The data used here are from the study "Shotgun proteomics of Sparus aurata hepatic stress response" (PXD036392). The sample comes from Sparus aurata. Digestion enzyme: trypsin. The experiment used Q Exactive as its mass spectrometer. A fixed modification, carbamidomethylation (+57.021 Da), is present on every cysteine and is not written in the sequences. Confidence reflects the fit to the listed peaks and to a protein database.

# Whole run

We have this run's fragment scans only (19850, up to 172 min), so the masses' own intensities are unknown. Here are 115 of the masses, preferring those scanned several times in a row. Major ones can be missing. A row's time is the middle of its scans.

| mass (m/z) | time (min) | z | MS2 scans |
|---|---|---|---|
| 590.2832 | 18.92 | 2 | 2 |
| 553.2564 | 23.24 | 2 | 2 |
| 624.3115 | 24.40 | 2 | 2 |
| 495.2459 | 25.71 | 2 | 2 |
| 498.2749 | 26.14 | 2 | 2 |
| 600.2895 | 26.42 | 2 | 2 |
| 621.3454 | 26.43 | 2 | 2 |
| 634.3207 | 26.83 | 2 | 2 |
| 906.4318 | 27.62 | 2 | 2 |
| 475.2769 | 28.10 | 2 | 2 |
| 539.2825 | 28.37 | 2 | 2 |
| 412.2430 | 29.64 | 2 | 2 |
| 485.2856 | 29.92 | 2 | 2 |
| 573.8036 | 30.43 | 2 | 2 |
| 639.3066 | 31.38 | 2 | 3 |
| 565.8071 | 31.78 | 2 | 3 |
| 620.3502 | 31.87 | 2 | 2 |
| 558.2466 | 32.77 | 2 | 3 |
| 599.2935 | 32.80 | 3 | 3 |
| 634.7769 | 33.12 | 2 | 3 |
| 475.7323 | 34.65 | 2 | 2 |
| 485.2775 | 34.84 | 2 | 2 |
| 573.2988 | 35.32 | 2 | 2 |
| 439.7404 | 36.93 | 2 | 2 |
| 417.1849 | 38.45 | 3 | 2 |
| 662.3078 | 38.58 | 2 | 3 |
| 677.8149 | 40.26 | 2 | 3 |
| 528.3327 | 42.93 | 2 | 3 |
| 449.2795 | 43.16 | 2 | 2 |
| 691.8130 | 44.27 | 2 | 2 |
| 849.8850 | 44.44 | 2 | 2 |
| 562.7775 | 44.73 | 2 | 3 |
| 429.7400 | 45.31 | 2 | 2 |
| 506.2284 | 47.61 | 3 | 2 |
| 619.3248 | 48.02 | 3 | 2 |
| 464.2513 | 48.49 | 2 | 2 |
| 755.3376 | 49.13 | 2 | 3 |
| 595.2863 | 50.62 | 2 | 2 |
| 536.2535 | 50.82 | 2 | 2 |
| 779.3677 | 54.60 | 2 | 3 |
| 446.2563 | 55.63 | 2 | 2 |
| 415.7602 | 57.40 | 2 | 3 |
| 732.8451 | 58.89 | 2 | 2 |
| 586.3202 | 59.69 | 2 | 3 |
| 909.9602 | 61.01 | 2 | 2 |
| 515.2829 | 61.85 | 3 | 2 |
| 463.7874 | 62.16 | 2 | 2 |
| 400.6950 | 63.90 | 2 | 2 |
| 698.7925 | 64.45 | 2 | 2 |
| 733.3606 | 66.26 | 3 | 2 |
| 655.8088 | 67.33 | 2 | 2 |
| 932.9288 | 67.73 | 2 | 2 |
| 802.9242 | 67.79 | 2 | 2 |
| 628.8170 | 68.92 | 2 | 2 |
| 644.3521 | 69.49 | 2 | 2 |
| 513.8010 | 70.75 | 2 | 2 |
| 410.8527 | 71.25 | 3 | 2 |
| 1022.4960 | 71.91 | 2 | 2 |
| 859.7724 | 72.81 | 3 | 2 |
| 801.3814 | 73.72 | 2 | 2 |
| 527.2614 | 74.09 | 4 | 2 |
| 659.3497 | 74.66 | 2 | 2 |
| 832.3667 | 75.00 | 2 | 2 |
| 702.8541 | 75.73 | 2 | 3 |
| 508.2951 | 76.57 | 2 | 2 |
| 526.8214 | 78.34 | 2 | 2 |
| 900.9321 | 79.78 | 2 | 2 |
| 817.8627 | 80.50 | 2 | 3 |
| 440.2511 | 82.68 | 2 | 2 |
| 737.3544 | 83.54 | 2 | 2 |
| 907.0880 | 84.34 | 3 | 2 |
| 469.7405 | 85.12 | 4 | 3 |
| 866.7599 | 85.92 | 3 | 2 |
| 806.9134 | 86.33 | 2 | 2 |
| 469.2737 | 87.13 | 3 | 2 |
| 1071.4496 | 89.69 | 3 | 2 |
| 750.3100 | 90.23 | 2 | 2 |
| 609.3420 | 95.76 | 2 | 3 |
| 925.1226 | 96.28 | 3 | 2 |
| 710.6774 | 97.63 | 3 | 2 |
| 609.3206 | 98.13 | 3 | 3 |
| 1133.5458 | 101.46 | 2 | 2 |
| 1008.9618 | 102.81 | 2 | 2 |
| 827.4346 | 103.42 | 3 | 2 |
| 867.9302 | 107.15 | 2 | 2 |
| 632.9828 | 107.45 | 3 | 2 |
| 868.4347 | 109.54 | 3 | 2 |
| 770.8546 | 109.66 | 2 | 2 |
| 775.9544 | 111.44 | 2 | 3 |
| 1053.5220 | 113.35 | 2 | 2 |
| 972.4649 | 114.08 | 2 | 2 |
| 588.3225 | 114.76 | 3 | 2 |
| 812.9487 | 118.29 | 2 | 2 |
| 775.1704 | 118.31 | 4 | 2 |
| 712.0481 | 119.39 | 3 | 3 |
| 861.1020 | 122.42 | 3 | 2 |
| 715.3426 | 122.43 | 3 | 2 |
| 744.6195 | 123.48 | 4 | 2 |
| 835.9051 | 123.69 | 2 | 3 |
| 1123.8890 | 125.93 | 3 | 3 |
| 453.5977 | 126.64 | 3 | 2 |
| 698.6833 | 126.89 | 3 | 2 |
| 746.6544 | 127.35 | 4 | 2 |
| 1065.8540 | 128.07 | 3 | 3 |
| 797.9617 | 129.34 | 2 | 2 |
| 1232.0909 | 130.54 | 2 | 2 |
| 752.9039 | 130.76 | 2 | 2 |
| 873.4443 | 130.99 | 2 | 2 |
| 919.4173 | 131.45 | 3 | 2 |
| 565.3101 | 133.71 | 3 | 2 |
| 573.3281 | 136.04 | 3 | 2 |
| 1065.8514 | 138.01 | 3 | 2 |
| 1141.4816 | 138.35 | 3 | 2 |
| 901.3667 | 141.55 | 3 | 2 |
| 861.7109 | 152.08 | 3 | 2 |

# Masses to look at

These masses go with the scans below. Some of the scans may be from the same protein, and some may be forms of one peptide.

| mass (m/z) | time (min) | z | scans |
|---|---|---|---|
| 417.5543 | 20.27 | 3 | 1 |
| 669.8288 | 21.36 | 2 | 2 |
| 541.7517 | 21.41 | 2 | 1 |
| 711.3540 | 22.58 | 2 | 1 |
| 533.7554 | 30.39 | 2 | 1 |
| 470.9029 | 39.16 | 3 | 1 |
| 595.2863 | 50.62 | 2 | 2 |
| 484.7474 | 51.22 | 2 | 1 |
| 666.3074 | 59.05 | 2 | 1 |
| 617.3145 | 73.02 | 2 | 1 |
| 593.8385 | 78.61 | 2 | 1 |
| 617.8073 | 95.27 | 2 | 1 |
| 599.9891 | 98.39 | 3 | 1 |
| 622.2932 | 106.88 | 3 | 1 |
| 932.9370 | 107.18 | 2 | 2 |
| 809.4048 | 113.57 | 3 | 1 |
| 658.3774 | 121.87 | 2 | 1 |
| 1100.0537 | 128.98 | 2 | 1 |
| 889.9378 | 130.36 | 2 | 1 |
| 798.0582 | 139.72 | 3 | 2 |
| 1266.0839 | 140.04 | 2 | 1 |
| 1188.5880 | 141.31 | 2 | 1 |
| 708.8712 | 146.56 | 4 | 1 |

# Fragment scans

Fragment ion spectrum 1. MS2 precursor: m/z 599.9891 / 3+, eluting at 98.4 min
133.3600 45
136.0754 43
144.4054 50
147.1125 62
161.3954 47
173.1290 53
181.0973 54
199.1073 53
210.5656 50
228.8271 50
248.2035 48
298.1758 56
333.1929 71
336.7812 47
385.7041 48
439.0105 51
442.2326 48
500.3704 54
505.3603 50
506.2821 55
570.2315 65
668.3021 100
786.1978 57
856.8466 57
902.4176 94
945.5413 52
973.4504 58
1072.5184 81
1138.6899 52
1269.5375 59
Explained peaks: 147.1125 [y1 +K]; 333.1929 [y2 +W]; 668.3021 [y5 +GYD]; 902.4176 [y7 +PH]; 973.4504 [y8 +A]; 1072.5184 [y9 +V]; 298.1758 [internal PTV]; 570.2315 [internal PHGYD]; 136.0754 [Imm-Y]
Top hit: LPTVTTIVAPHGYDWK
Certainty: 90%
Competing matches: none in contention

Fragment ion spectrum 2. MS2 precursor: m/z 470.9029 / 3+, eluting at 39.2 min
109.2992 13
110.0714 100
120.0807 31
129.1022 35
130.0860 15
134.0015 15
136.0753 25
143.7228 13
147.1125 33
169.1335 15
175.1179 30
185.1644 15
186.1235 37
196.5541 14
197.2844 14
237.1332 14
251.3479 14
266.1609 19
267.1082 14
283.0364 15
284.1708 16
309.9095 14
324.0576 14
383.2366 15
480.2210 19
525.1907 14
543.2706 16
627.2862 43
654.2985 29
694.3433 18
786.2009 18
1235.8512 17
Explained peaks: 147.1125 [y1 +K]; 284.1708 [y2 +H]; 383.2366 [y3 +V]; 543.2706 [y4 +C]; 480.2210 [b4]; 627.2862 [b5 +F]; 129.1022 [y1-H2O]; 130.0860 [y1-NH3]; 266.1609 [y2-H2O]; 654.2985 [y5-NH3]; 186.1235 [a2]; 237.1332 [internal VH]; 267.1082 [internal HE]; 110.0714 [Imm-H]; 120.0807 [Imm-F]
Top hit: NVHEFLQCVHK
Certainty: 99%
Competing matches: none in contention

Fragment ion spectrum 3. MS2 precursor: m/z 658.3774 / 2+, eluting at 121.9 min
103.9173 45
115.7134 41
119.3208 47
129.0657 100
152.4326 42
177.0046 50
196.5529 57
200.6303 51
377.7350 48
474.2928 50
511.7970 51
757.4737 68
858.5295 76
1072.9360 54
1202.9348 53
Explained peaks: 474.2928 [y4]; 757.4737 [y7 +ALV]; 858.5295 [y8 +T]; 129.0657 [b2 +GA]
Top hit: GAESLTALVLDVK
Certainty: 90%
Competing matches: none in contention

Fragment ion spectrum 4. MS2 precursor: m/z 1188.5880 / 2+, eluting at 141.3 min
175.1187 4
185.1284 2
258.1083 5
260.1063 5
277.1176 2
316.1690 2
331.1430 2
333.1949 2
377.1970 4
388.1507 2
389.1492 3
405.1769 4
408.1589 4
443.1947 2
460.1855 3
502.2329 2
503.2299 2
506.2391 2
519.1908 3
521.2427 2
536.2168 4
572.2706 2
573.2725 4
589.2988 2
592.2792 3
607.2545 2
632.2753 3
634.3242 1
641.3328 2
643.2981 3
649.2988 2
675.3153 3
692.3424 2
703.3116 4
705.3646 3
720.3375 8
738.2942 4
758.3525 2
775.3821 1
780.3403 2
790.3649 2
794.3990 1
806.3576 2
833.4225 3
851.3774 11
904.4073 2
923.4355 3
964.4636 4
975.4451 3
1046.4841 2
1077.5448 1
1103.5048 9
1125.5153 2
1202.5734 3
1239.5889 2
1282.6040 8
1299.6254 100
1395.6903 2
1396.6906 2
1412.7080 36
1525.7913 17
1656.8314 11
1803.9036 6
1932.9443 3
Explained peaks: 175.1187 [y1 +R]; 377.1970 [y3 +AM]; 506.2391 [y4 +E]; 643.2981 [y5 +H]; 790.3649 [y6 +F]; 904.4073 [y7 +N]; 975.4451 [y8 +A]; 1046.4841 [y9 +A]; 1103.5048 [y10 +G]; 1202.5734 [y11 +V]; 1299.6254 [y12 +P]; 1412.7080 [y13 +L]; 1525.7913 [y14 +I]; 1656.8314 [y15 +M]; 1803.9036 [y16 +F]; 1932.9443 [y17 +E]; 185.1284 [b2 +LA]; 316.1690 [b3 +M]; 573.2725 [b5 +QE]; 720.3375 [b6 +F]; 851.3774 [b7 +M]; 964.4636 [b8 +I]; 1077.5448 [b9 +L]; 1282.6040 [y12-NH3]; 1395.6903 [y13-NH3]; 703.3116 [b6-NH3]; 692.3424 [a6]; 258.1083 [internal QE]; 260.1063 [internal MQ]; 277.1176 [internal EF]; 331.1430 [internal AMQ]; 389.1492 [internal MQE]; 405.1769 [internal QEF]; 408.1589 [internal EFM]; 460.1855 [internal AMQE]; 521.2427 [internal EFMI]; 536.2168 [internal MQEF]; 1396.6906 [y13-NH3 isotope]
Top hit: LAMQEFMILPVGAANFHEAMR
Certainty: 99%
Competing matches: none in contention

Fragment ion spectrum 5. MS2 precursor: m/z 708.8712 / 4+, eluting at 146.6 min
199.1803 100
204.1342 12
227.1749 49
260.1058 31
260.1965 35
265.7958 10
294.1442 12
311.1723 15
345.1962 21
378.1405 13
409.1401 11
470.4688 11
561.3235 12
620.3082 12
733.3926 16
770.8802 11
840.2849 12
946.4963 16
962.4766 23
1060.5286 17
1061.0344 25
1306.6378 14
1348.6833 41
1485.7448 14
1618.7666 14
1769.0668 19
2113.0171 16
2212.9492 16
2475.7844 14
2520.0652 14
Explained peaks: 260.1965 [y2 +IK]; 620.3082 [y5 +MND]; 733.3926 [y6 +I]; 1348.6833 [y11]; 1485.7448 [y12 +H]; 962.4766 [y16^2+]; 1060.5286 [y18^2+ +PV]; 227.1749 [b2 +IL]; 199.1803 [a2]; 260.1058 [internal MAG]; 311.1723 [internal NPV]; 1061.0344 [y18^2+ isotope]
Top hit: ILMAGINPVIGHMHPEIFEIMNDIK
Certainty: 90%
Competing matches: none in contention

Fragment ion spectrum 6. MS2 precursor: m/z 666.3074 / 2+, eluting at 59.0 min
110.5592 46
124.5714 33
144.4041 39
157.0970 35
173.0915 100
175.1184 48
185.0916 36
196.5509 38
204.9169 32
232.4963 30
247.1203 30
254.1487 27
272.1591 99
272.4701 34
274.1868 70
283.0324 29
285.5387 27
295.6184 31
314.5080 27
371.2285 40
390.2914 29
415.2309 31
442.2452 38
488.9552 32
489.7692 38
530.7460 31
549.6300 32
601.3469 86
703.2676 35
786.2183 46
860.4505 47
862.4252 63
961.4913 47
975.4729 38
Explained peaks: 175.1184 [y1 +R]; 601.3469 [y5]; 860.4505 [y7 +CV]; 975.4729 [y8 +D]; 185.0916 [b2 +SP]; 157.0970 [a2]
Top hit: SPDGDCVPVVMR
Certainty: 90%
Competing matches: none in contention
Probable co-eluting peptide: TAVVVGTVTDDVR, 2+, precursor 666.36. Ions: 173.0915 [b2]; 272.1591 [b3]; 274.1868 [y2]; 371.2285 [b4]; 862.4252 [y8]; 961.4913 [y9]

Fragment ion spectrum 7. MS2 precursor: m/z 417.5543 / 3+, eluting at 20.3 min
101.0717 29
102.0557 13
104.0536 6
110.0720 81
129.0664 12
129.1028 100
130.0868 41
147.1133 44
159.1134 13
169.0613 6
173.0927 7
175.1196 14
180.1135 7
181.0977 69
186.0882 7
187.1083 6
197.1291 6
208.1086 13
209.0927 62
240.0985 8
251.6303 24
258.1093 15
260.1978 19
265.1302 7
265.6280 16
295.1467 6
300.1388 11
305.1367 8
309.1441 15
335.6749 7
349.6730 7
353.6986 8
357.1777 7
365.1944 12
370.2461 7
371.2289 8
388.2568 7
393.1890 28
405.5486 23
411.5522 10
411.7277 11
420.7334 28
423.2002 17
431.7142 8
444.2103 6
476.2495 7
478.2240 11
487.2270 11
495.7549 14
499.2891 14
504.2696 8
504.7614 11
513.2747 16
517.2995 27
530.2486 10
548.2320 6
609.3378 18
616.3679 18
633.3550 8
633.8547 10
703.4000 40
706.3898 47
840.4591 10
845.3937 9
Explained peaks: 147.1133 [y1 +K]; 260.1978 [y2 +L]; 388.2568 [y3 +Q]; 517.2995 [y4 +E]; 616.3679 [y5 +V]; 703.4000 [y6 +S]; 840.4591 [y7 +H]; 420.7334 [y7^2+]; 513.2747 [y9^2+ +GQ]; 129.1028 [y1-H2O]; 130.0868 [y1-NH3]; 370.2461 [y3-H2O]; 371.2289 [y3-NH3]; 499.2891 [y4-H2O]; 411.7277 [y7-H2O^2+]; 476.2495 [y8-NH3^2+]; 504.2696 [y9-H2O^2+]; 504.7614 [y9-NH3^2+]; 208.1086 [b2-H2O]; 209.0927 [b2-NH3]; 265.1302 [b3-H2O]; 393.1890 [b4-H2O]; 530.2486 [b5-H2O]; 265.6280 [b5-H2O^2+]; 309.1441 [b6-H2O^2+]; 845.3937 [b8-H2O]; 423.2002 [b8-H2O^2+]; 487.2270 [b9-H2O^2+]; 101.0717 [a1]; 411.5522 [parent-H2O^3+]; 159.1134 [internal SV-CO]; 186.0882 [internal GQ]; 187.1083 [internal SV]; 240.0985 [internal EQ-H2O]; 258.1093 [internal EQ]; 357.1777 [internal VEQ]; 444.2103 [internal SVEQ]; 102.0557 [Imm-E]; 110.0720 [Imm-H]
Top hit: QPGQHSVEQLK
Certainty: 99%
Competing matches: none in contention

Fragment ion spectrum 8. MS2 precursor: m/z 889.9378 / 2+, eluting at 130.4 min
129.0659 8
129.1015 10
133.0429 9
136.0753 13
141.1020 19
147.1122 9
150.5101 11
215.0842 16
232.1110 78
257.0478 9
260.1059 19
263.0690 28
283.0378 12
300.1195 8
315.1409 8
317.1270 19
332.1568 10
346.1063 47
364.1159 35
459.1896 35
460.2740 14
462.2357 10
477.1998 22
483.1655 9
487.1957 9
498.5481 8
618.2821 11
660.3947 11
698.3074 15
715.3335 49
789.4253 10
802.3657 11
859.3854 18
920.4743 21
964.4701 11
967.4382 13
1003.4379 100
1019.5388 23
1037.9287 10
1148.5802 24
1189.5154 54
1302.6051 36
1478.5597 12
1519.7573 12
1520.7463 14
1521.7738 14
Explained peaks: 147.1122 [y1 +K]; 460.2740 [y4 +EAL]; 660.3947 [y6 +SL]; 789.4253 [y7 +E]; 920.4743 [y8 +M]; 1019.5388 [y9 +V]; 1148.5802 [y10 +E]; 1519.7573 [y14]; 260.1059 [b2 +CV]; 317.1270 [b3 +G]; 859.3854 [b8]; 129.1015 [y1-H2O]; 133.0429 [a1]; 232.1110 [a2]
Top hit: CVGNSLEVMESLEALK
Certainty: 99%
Competing matches: none in contention
Probable co-eluting peptide: DM[Oxidation]TLLWGSGSPPCWR, 2+, precursor 889.90. Ions: 263.0690 [b2]; 364.1159 [b3]; 477.1998 [b4]; 618.2821 [y4]; 715.3335 [y5]; 802.3657 [y6]; 1003.4379 [y9]; 1189.5154 [y10]; 1302.6051 [y11]

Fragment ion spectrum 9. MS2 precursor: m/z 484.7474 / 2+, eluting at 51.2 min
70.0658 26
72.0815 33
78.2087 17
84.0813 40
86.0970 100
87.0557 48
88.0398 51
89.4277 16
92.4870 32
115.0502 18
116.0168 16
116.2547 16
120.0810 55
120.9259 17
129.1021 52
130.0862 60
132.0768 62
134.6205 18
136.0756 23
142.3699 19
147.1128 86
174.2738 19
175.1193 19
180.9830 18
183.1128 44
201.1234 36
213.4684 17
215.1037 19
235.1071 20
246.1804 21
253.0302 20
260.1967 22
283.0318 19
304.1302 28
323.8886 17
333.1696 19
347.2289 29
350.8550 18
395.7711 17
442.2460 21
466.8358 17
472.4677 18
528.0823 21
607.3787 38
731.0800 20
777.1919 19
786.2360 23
Explained peaks: none made
Top hit: no peptide assigned

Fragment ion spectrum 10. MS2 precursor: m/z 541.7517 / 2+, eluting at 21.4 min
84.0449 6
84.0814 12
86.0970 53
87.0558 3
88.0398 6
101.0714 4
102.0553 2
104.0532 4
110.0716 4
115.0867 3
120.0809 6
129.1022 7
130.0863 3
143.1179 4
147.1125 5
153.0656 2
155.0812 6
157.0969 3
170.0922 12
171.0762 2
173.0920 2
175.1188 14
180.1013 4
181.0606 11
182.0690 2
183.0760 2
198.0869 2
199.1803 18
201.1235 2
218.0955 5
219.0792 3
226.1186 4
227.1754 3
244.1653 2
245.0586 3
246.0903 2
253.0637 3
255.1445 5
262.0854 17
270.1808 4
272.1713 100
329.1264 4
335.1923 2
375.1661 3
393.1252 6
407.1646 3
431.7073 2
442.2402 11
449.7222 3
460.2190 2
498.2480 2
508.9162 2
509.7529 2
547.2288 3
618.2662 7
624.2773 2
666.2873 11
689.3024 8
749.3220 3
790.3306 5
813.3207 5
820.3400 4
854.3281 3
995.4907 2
Explained peaks: 147.1125 [y1 +K]; 335.1923 [y3 +ST]; 666.2873 [y6 +GCN]; 813.3207 [y7 +M[Oxidation]]; 407.1646 [y7^2+]; 157.0969 [b2 +VG]; 270.1808 [b3 +L]; 130.0863 [y1-NH3]; 749.3220 [y7-CH4SO]; 375.1661 [y7-CH4SO^2+]; 129.1022 [a2]; 509.7529 [parent-CH4SO^2+]; 84.0814 [Imm-K-NH3]; 86.0970 [Imm-L/I]; 87.0558 [Imm-N]; 104.0532 [Imm-M]
Top hit: VGLM[Oxidation]GCNSTK
Certainty: 99%
Competing matches: none in contention
Probable co-eluting peptide: NM[Oxidation]MAACDPR, 2+, precursor 541.22. Ions: 175.1188 [y1]; 262.0854 [b2]; 272.1713 [y2]; 393.1252 [b3]; 547.2288 [y4]; 618.2662 [y5]; 689.3024 [y6]; 820.3400 [y7]

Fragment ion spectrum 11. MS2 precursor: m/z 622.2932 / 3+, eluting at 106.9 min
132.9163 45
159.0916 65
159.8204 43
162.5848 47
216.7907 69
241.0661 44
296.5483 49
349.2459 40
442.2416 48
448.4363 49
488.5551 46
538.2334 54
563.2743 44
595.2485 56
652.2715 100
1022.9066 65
Explained peaks: 538.2334 [y5]; 595.2485 [y6 +G]; 652.2715 [y7 +G]; 159.0916 [Imm-W]
Top hit: VDAILCVAGGWAGGSCGSK
Certainty: 60%
Competing matches: none in contention

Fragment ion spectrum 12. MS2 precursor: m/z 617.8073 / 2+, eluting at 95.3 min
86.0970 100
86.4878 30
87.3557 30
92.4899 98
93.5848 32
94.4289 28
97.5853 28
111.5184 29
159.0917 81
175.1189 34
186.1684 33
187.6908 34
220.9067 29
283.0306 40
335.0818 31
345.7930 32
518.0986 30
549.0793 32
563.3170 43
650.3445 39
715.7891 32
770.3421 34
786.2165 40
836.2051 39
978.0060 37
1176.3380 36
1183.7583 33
Explained peaks: 175.1189 [y1 +R]; 563.3170 [y5]; 650.3445 [y6 +S]; 86.0970 [Imm-L/I]; 159.0917 [Imm-W]
Top hit: [Gln->pyro-Glu]-QSVWTSTISSR
Certainty: 90%
Competing matches: none in contention

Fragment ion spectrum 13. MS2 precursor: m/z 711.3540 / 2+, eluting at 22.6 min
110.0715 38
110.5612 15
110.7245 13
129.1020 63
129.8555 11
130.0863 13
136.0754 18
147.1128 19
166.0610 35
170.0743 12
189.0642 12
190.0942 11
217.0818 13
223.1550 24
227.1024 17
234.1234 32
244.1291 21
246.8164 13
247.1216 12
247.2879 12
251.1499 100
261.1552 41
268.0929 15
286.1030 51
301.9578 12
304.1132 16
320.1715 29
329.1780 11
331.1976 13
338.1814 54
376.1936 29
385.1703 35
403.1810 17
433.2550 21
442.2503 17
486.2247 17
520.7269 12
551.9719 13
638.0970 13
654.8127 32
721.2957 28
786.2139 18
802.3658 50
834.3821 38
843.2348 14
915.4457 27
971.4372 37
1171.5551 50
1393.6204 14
Explained peaks: 147.1128 [y1 +K]; 261.1552 [y2 +N]; 721.2957 [y6]; 834.3821 [y7 +L]; 971.4372 [y8 +H]; 486.2247 [y8^2+]; 1171.5551 [y10 +SI]; 654.8127 [y11^2+ +H]; 251.1499 [b2 +LH]; 338.1814 [b3 +S]; 129.1020 [y1-H2O]; 130.0863 [y1-NH3]; 244.1291 [y2-NH3]; 320.1715 [b3-H2O]; 433.2550 [b4-H2O]; 223.1550 [a2]; 110.0715 [Imm-H]
Top hit: LHSIHLSDEENK
Certainty: 99%
Competing matches: none in contention

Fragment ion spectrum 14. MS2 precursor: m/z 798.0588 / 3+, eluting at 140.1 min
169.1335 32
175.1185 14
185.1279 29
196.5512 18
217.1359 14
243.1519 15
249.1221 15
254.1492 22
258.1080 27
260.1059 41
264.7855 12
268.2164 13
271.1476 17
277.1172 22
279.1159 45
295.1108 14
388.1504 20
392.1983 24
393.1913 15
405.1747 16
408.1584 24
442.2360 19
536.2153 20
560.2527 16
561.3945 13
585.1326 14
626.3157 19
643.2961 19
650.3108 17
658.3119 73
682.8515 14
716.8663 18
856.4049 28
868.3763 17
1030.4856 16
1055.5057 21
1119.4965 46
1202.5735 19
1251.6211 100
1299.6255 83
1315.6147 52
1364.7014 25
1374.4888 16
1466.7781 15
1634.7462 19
Compared with scan 4, the neutral mass is about 15.99 Da heavier. The peaks in common include that scan's b2 and y1. Moved by the same mass: that scan's y3 to 393.1913, y10 to 1119.4965, y12 to 1315.6147.
Explained peaks: 175.1185 [y1 +R]; 393.1913 [y3 +AM[Oxidation]]; 1119.4965 [y10]; 560.2527 [y10^2+]; 1315.6147 [y12 +PV]; 658.3119 [y12^2+]; 185.1279 [b2 +LA]; 856.4049 [y7-CH4SO]; 1055.5057 [y10-CH4SO]; 1251.6211 [y12-CH4SO]; 626.3157 [y12-CH4SO^2+]; 1364.7014 [y13-CH4SO]; 1030.4856 [y18-NH3^2+]; 254.1492 [internal PVG]; 392.1983 [internal FMI]; 405.1747 [internal QEF]; 408.1584 [internal EFM]; 536.2153 [internal MQEF]
Top hit: LAMQEFMILPVGAANFHEAM[Oxidation]R
Certainty: 90%
Competing matches: none in contention

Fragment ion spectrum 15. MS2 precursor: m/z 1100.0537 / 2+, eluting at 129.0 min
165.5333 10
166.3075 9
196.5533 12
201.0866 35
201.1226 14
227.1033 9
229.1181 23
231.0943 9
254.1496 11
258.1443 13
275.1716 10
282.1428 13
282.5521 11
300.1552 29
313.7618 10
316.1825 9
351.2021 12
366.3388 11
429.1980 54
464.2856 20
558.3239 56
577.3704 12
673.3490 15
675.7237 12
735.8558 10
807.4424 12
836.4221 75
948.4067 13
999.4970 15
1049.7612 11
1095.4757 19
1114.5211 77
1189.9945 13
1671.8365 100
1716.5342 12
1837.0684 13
Explained peaks: 275.1716 [y2 +QK]; 558.3239 [y5 +PSV]; 673.3490 [y6 +D]; 948.4067 [y8 +CD]; 1095.4757 [y9 +F]; 1671.8365 [y15]; 836.4221 [y15^2+]; 229.1181 [b2 +EV]; 300.1552 [b3 +A]; 429.1980 [b4 +E]; 258.1443 [y2-NH3]; 282.1428 [b3-H2O]; 201.1226 [a2]; 201.0866 [internal AE]; 254.1496 [internal PGV]; 351.2021 [internal VPPG]; 464.2856 [internal PPGVL]; 577.3704 [internal PPGVLI]
Top hit: EVAEVPPGVLIFCDDPSVQK
Certainty: 90%
Competing matches: none in contention

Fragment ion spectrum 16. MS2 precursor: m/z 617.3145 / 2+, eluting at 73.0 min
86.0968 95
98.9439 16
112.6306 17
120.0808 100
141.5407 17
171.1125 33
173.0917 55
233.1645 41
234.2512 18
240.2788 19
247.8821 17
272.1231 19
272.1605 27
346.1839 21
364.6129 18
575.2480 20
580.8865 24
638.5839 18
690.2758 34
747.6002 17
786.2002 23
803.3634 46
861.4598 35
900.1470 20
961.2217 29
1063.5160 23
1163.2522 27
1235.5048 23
Explained peaks: 346.1839 [y3 +GNR]; 575.2480 [y5 +ND]; 690.2758 [y6 +D]; 803.3634 [y7 +L]; 1063.5160 [y9 +FI]; 171.1125 [b2 +AV]; 86.0968 [Imm-L/I]; 120.0808 [Imm-F]
Top hit: AVFILDNDGNR
Certainty: 99%
Competing matches: none in contention

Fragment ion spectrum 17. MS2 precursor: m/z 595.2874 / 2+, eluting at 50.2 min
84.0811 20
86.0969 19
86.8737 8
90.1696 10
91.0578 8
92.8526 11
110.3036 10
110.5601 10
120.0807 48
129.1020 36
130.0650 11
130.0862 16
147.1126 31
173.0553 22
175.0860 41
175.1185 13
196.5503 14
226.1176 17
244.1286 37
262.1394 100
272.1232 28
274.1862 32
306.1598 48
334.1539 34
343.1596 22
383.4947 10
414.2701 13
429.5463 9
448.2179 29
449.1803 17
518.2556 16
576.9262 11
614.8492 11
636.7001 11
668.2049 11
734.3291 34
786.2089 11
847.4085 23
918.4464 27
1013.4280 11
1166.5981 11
Explained peaks: 175.1185 [y1 +R]; 274.1862 [y2 +V]; 518.2556 [y4 +ED]; 734.3291 [y6 +TD]; 847.4085 [y7 +L]; 918.4464 [y8 +A]; 173.0553 [b2 +DG]; 272.1232 [b3 +V]; 343.1596 [b4 +A]; 244.1286 [a3]; 86.0969 [Imm-L/I]
Top hit: DGVALTDEDVR
Certainty: 99%
Competing matches: none in contention

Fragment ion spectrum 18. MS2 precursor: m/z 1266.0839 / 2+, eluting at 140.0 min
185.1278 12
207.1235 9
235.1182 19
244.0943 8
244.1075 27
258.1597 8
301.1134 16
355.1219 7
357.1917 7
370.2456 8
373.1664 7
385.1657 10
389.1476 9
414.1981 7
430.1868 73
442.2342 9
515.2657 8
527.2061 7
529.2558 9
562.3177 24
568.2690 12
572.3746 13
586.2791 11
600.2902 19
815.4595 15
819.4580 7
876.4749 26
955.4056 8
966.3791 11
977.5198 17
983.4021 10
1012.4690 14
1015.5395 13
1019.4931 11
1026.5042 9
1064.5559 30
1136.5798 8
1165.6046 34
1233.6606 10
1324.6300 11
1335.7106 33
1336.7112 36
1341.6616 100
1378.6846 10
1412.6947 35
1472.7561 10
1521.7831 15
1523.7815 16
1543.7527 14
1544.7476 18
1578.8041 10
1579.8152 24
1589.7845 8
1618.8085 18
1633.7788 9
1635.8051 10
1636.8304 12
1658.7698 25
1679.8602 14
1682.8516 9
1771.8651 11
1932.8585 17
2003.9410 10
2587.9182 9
Explained peaks: 572.3746 [y5]; 815.4595 [y7 +NE]; 1015.5395 [y9 +EA]; 1341.6616 [y12 +PND]; 1412.6947 [y13 +A]; 1543.7527 [y14 +M]; 1658.7698 [y15 +D]; 1771.8651 [y16 +I]; 244.1075 [b2 +GW]; 430.1868 [b3 +W]; 529.2558 [b4 +V]; 600.2902 [b5 +A]; 1324.6300 [y12-NH3]; 357.1917 [internal WVA]; 389.1476 [internal CID]; 527.2061 [internal PNDEA]; 1544.7476 [y14 isotope]
Top hit: GWWVACIDMAPNDEANENVIVK
Certainty: 99%
Competing matches: none in contention

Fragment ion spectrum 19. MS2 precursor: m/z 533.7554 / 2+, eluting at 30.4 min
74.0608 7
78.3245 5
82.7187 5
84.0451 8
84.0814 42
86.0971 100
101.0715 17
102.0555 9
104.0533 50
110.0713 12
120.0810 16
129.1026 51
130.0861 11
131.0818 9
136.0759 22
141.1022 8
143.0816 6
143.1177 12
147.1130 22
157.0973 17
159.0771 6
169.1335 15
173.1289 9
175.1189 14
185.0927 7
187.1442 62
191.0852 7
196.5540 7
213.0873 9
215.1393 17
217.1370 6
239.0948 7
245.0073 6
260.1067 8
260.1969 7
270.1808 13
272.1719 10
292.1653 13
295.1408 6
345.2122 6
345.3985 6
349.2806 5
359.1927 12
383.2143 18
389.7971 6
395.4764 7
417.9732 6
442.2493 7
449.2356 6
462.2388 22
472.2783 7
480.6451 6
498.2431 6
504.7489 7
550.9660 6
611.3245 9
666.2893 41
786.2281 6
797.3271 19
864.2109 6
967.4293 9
Against scan 10, this peptide measures about 15.99 Da lighter. Shared peaks include scan 10's b2, b3, y1 and y6. Moved by the same mass: scan 10's y7 to 797.3271.
Explained peaks: 147.1130 [y1 +K]; 449.2356 [y4 +NST]; 666.2893 [y6 +GC]; 797.3271 [y7 +M]; 967.4293 [y9 +GL]; 157.0973 [b2 +VG]; 270.1808 [b3 +L]; 130.0861 [y1-NH3]; 383.2143 [b4-H2O]; 129.1026 [a2]; 74.0608 [Imm-T]; 84.0814 [Imm-K-NH3]; 86.0971 [Imm-L/I]; 104.0533 [Imm-M]
Top hit: VGLMGCNSTK
Certainty: 99%
Competing matches: none in contention

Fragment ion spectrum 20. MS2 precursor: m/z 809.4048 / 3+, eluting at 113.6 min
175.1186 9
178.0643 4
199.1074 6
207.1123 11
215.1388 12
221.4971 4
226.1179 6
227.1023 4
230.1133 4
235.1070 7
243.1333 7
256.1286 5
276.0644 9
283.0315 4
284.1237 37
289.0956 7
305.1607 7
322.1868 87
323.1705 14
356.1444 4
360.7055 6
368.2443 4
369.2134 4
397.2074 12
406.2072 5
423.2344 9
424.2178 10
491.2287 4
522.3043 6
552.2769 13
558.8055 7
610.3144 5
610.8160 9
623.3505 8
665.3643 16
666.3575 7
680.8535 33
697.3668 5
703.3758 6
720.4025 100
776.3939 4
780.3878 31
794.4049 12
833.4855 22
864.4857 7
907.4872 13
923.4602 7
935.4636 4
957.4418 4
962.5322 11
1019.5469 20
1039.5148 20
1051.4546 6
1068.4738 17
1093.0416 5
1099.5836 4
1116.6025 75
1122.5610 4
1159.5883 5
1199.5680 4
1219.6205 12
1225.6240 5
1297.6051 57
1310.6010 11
Explained peaks: 175.1186 [y1 +R]; 423.2344 [y3 +FT]; 522.3043 [y4 +V]; 623.3505 [y5 +T]; 720.4025 [y6 +P]; 360.7055 [y6^2+]; 833.4855 [y7 +L]; 962.5322 [y8 +E]; 1019.5469 [y9 +G]; 1116.6025 [y10 +P]; 558.8055 [y10^2+]; 243.1333 [b2 +LE]; 794.4049 [b7]; 907.4872 [b8 +I]; 1310.6010 [b11 +DCQ]; 406.2072 [y3-NH3]; 703.3758 [y6-NH3]; 1099.5836 [y10-NH3]; 776.3939 [b7-H2O]; 215.1388 [a2]; 199.1074 [internal PT]; 226.1179 [internal PQ]; 227.1023 [internal EP]; 230.1133 [internal QT]; 276.0644 [internal DC]; 284.1237 [internal PGE]; 289.0956 [internal CQ]; 323.1705 [internal PPQ]; 397.2074 [internal PGEL]; 424.2178 [internal PPQT]; 552.2769 [internal PPQTQ]; 665.3643 [internal PPQTQI]
Top hit: LEPPQTQIDCQPGELPTVFTR
Certainty: 95%
Competing matches: none in contention

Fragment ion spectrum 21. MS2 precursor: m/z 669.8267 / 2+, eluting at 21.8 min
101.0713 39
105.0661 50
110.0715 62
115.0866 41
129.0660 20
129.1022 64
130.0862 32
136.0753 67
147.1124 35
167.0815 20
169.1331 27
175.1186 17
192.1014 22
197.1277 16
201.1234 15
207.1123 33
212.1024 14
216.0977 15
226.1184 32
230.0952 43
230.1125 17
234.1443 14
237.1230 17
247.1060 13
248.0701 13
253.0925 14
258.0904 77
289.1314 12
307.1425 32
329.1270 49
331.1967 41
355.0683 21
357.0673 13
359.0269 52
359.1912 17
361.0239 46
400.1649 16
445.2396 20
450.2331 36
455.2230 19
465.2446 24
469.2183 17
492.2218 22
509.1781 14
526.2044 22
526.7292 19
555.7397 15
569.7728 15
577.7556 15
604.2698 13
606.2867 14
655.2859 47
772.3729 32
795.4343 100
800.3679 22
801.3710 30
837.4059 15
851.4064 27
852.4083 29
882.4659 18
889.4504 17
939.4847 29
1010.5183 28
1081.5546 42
Explained peaks: 147.1124 [y1 +K]; 234.1443 [y2 +S]; 331.1967 [y3 +P]; 445.2396 [y4 +N]; 795.4343 [y8]; 882.4659 [y9 +S]; 939.4847 [y10 +G]; 1010.5183 [y11 +A]; 1081.5546 [y12 +A]; 258.0904 [b2 +PC]; 329.1270 [b3 +A]; 400.1649 [b4 +A]; 129.1022 [y1-H2O]; 130.0862 [y1-NH3]; 526.2044 [b6-H2O]; 230.0952 [a2]; 216.0977 [internal AGS]; 465.2446 [internal PGPVN]
Top hit: PCAAGSPGPVNPSK
Certainty: 99%
Competing matches: none in contention

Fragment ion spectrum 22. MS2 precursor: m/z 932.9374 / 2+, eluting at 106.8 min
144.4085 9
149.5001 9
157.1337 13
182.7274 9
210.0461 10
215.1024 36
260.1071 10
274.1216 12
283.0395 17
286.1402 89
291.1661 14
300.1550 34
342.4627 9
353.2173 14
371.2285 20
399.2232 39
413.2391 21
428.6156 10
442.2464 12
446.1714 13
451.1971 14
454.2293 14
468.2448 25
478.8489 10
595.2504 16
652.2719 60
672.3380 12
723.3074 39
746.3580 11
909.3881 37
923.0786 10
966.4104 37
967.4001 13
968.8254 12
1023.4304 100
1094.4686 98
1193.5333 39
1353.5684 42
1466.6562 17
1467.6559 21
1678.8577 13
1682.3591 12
Explained peaks: 291.1661 [y3 +GSK]; 451.1971 [y4 +C]; 595.2504 [y6 +GS]; 652.2719 [y7 +G]; 723.3074 [y8 +A]; 909.3881 [y9 +W]; 966.4104 [y10 +G]; 1023.4304 [y11 +G]; 1094.4686 [y12 +A]; 1193.5333 [y13 +V]; 1353.5684 [y14 +C]; 1466.6562 [y15 +L]; 215.1024 [b2 +VD]; 286.1402 [b3 +A]; 399.2232 [b4 +I]; 672.3380 [b6 +LC]; 371.2285 [a4]; 260.1071 [internal CV]; 274.1216 [internal LC]; 300.1550 [internal DAI]; 413.2391 [internal DAIL]; 1467.6559 [y15 isotope]
Top hit: VDAILCVAGGWAGGSCGSK
Certainty: 99%
Competing matches: none in contention

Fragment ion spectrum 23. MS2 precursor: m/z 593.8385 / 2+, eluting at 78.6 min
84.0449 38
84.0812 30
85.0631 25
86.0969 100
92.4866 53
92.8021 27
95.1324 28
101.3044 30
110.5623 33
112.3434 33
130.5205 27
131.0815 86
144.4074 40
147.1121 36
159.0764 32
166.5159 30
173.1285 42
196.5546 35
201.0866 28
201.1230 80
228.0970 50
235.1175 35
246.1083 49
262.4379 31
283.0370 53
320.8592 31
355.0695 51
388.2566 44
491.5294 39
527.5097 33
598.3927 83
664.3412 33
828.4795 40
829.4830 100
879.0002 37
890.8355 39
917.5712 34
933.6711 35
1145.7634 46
Explained peaks: 147.1121 [y1 +K]; 388.2566 [y4 +AGL]; 598.3927 [y6 +PL]; 828.4795 [y8 +TE]; 159.0764 [b2 +SA]; 246.1083 [b3 +S]; 228.0970 [b3-H2O]; 131.0815 [a2]; 84.0449 [Imm-E-H2O]; 84.0812 [Imm-K-NH3]; 86.0969 [Imm-L/I]
Top hit: SASLTEPLAGLK
Certainty: 99%
Competing matches: none in contention

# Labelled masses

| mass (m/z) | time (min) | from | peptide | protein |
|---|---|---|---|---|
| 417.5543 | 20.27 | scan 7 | QPGQHSVEQLK | CPT2 |
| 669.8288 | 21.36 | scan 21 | PCAAGSPGPVNPSK | RANBP2 |
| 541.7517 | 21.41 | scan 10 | VGLM[Oxidation]GCNSTK | AGXT |
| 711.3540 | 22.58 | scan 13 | LHSIHLSDEENK | PTS |
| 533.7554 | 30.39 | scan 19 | VGLMGCNSTK | AGXT |
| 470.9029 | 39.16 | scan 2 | NVHEFLQCVHK | CPT2 |
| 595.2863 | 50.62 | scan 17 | DGVALTDEDVR | TYMP |
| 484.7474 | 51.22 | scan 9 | no label | - |
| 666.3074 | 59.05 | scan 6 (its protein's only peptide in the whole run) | SPDGDCVPVVMR | ARHGAP1 (rests on one peptide) |
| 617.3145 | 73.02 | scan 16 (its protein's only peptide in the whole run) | AVFILDNDGNR | COPZ2 (rests on one peptide) |
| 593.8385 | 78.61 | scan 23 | SASLTEPLAGLK | Ubiquinol-cytochrome c reductase core protein 2a (A0A671XZB4) |
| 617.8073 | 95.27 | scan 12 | [Gln->pyro-Glu]-QSVWTSTISSR | QDPR |
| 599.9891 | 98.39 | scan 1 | LPTVTTIVAPHGYDWK | AGXT |
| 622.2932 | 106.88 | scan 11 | VDAILCVAGGWAGGSCGSK (uncertain) | QDPR, if the peptide is right |
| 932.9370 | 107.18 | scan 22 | VDAILCVAGGWAGGSCGSK | QDPR |
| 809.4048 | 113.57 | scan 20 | LEPPQTQIDCQPGELPTVFTR | kng1 |
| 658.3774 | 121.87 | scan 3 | GAESLTALVLDVK | TYMP |
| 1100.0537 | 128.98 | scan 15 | EVAEVPPGVLIFCDDPSVQK | kng1 |
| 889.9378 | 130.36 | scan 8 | CVGNSLEVMESLEALK | TYMP |
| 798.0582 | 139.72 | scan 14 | LAMQEFMILPVGAANFHEAM[Oxidation]R | ENO3 |
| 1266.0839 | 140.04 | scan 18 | GWWVACIDMAPNDEANENVIVK | QDPR |
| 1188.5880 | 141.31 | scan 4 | LAMQEFMILPVGAANFHEAMR | ENO3 |
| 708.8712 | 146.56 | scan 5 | ILMAGINPVIGHMHPEIFEIMNDIK | AGXT |

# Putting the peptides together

- Scans 1, 5, 10 and 19: 3 peptides of Alanine--glyoxylate aminotransferase (AGXT, A0A671VS72). These scans cover residues 65-89, 347-362 and 390-399 of its 421 residues.
- Scans 2 and 7: 2 peptides of Carnitine O-palmitoyltransferase 2, mitochondrial (CPT2, A0A671UYL3). These scans cover residues 529-539 and 642-652 of its 667 residues.
- Scans 3, 8 and 17: 3 peptides of Thymidine phosphorylase (TYMP, A0A671W9R7). These scans cover residues 47-57, 247-259 and 304-319 of its 505 residues.
- Scans 12, 18 and 22: 3 peptides of Dihydropteridine reductase (QDPR, A0A671W1N9). These scans cover residues 46-67, 92-110 and 122-132 of its 255 residues. Scan 11 may belong here too.
- Scans 15 and 20: 2 peptides of Cystatin kininogen-type domain-containing protein (kng1, A0A671TP38). These scans cover residues 23-42 and 244-264 of its 380 residues.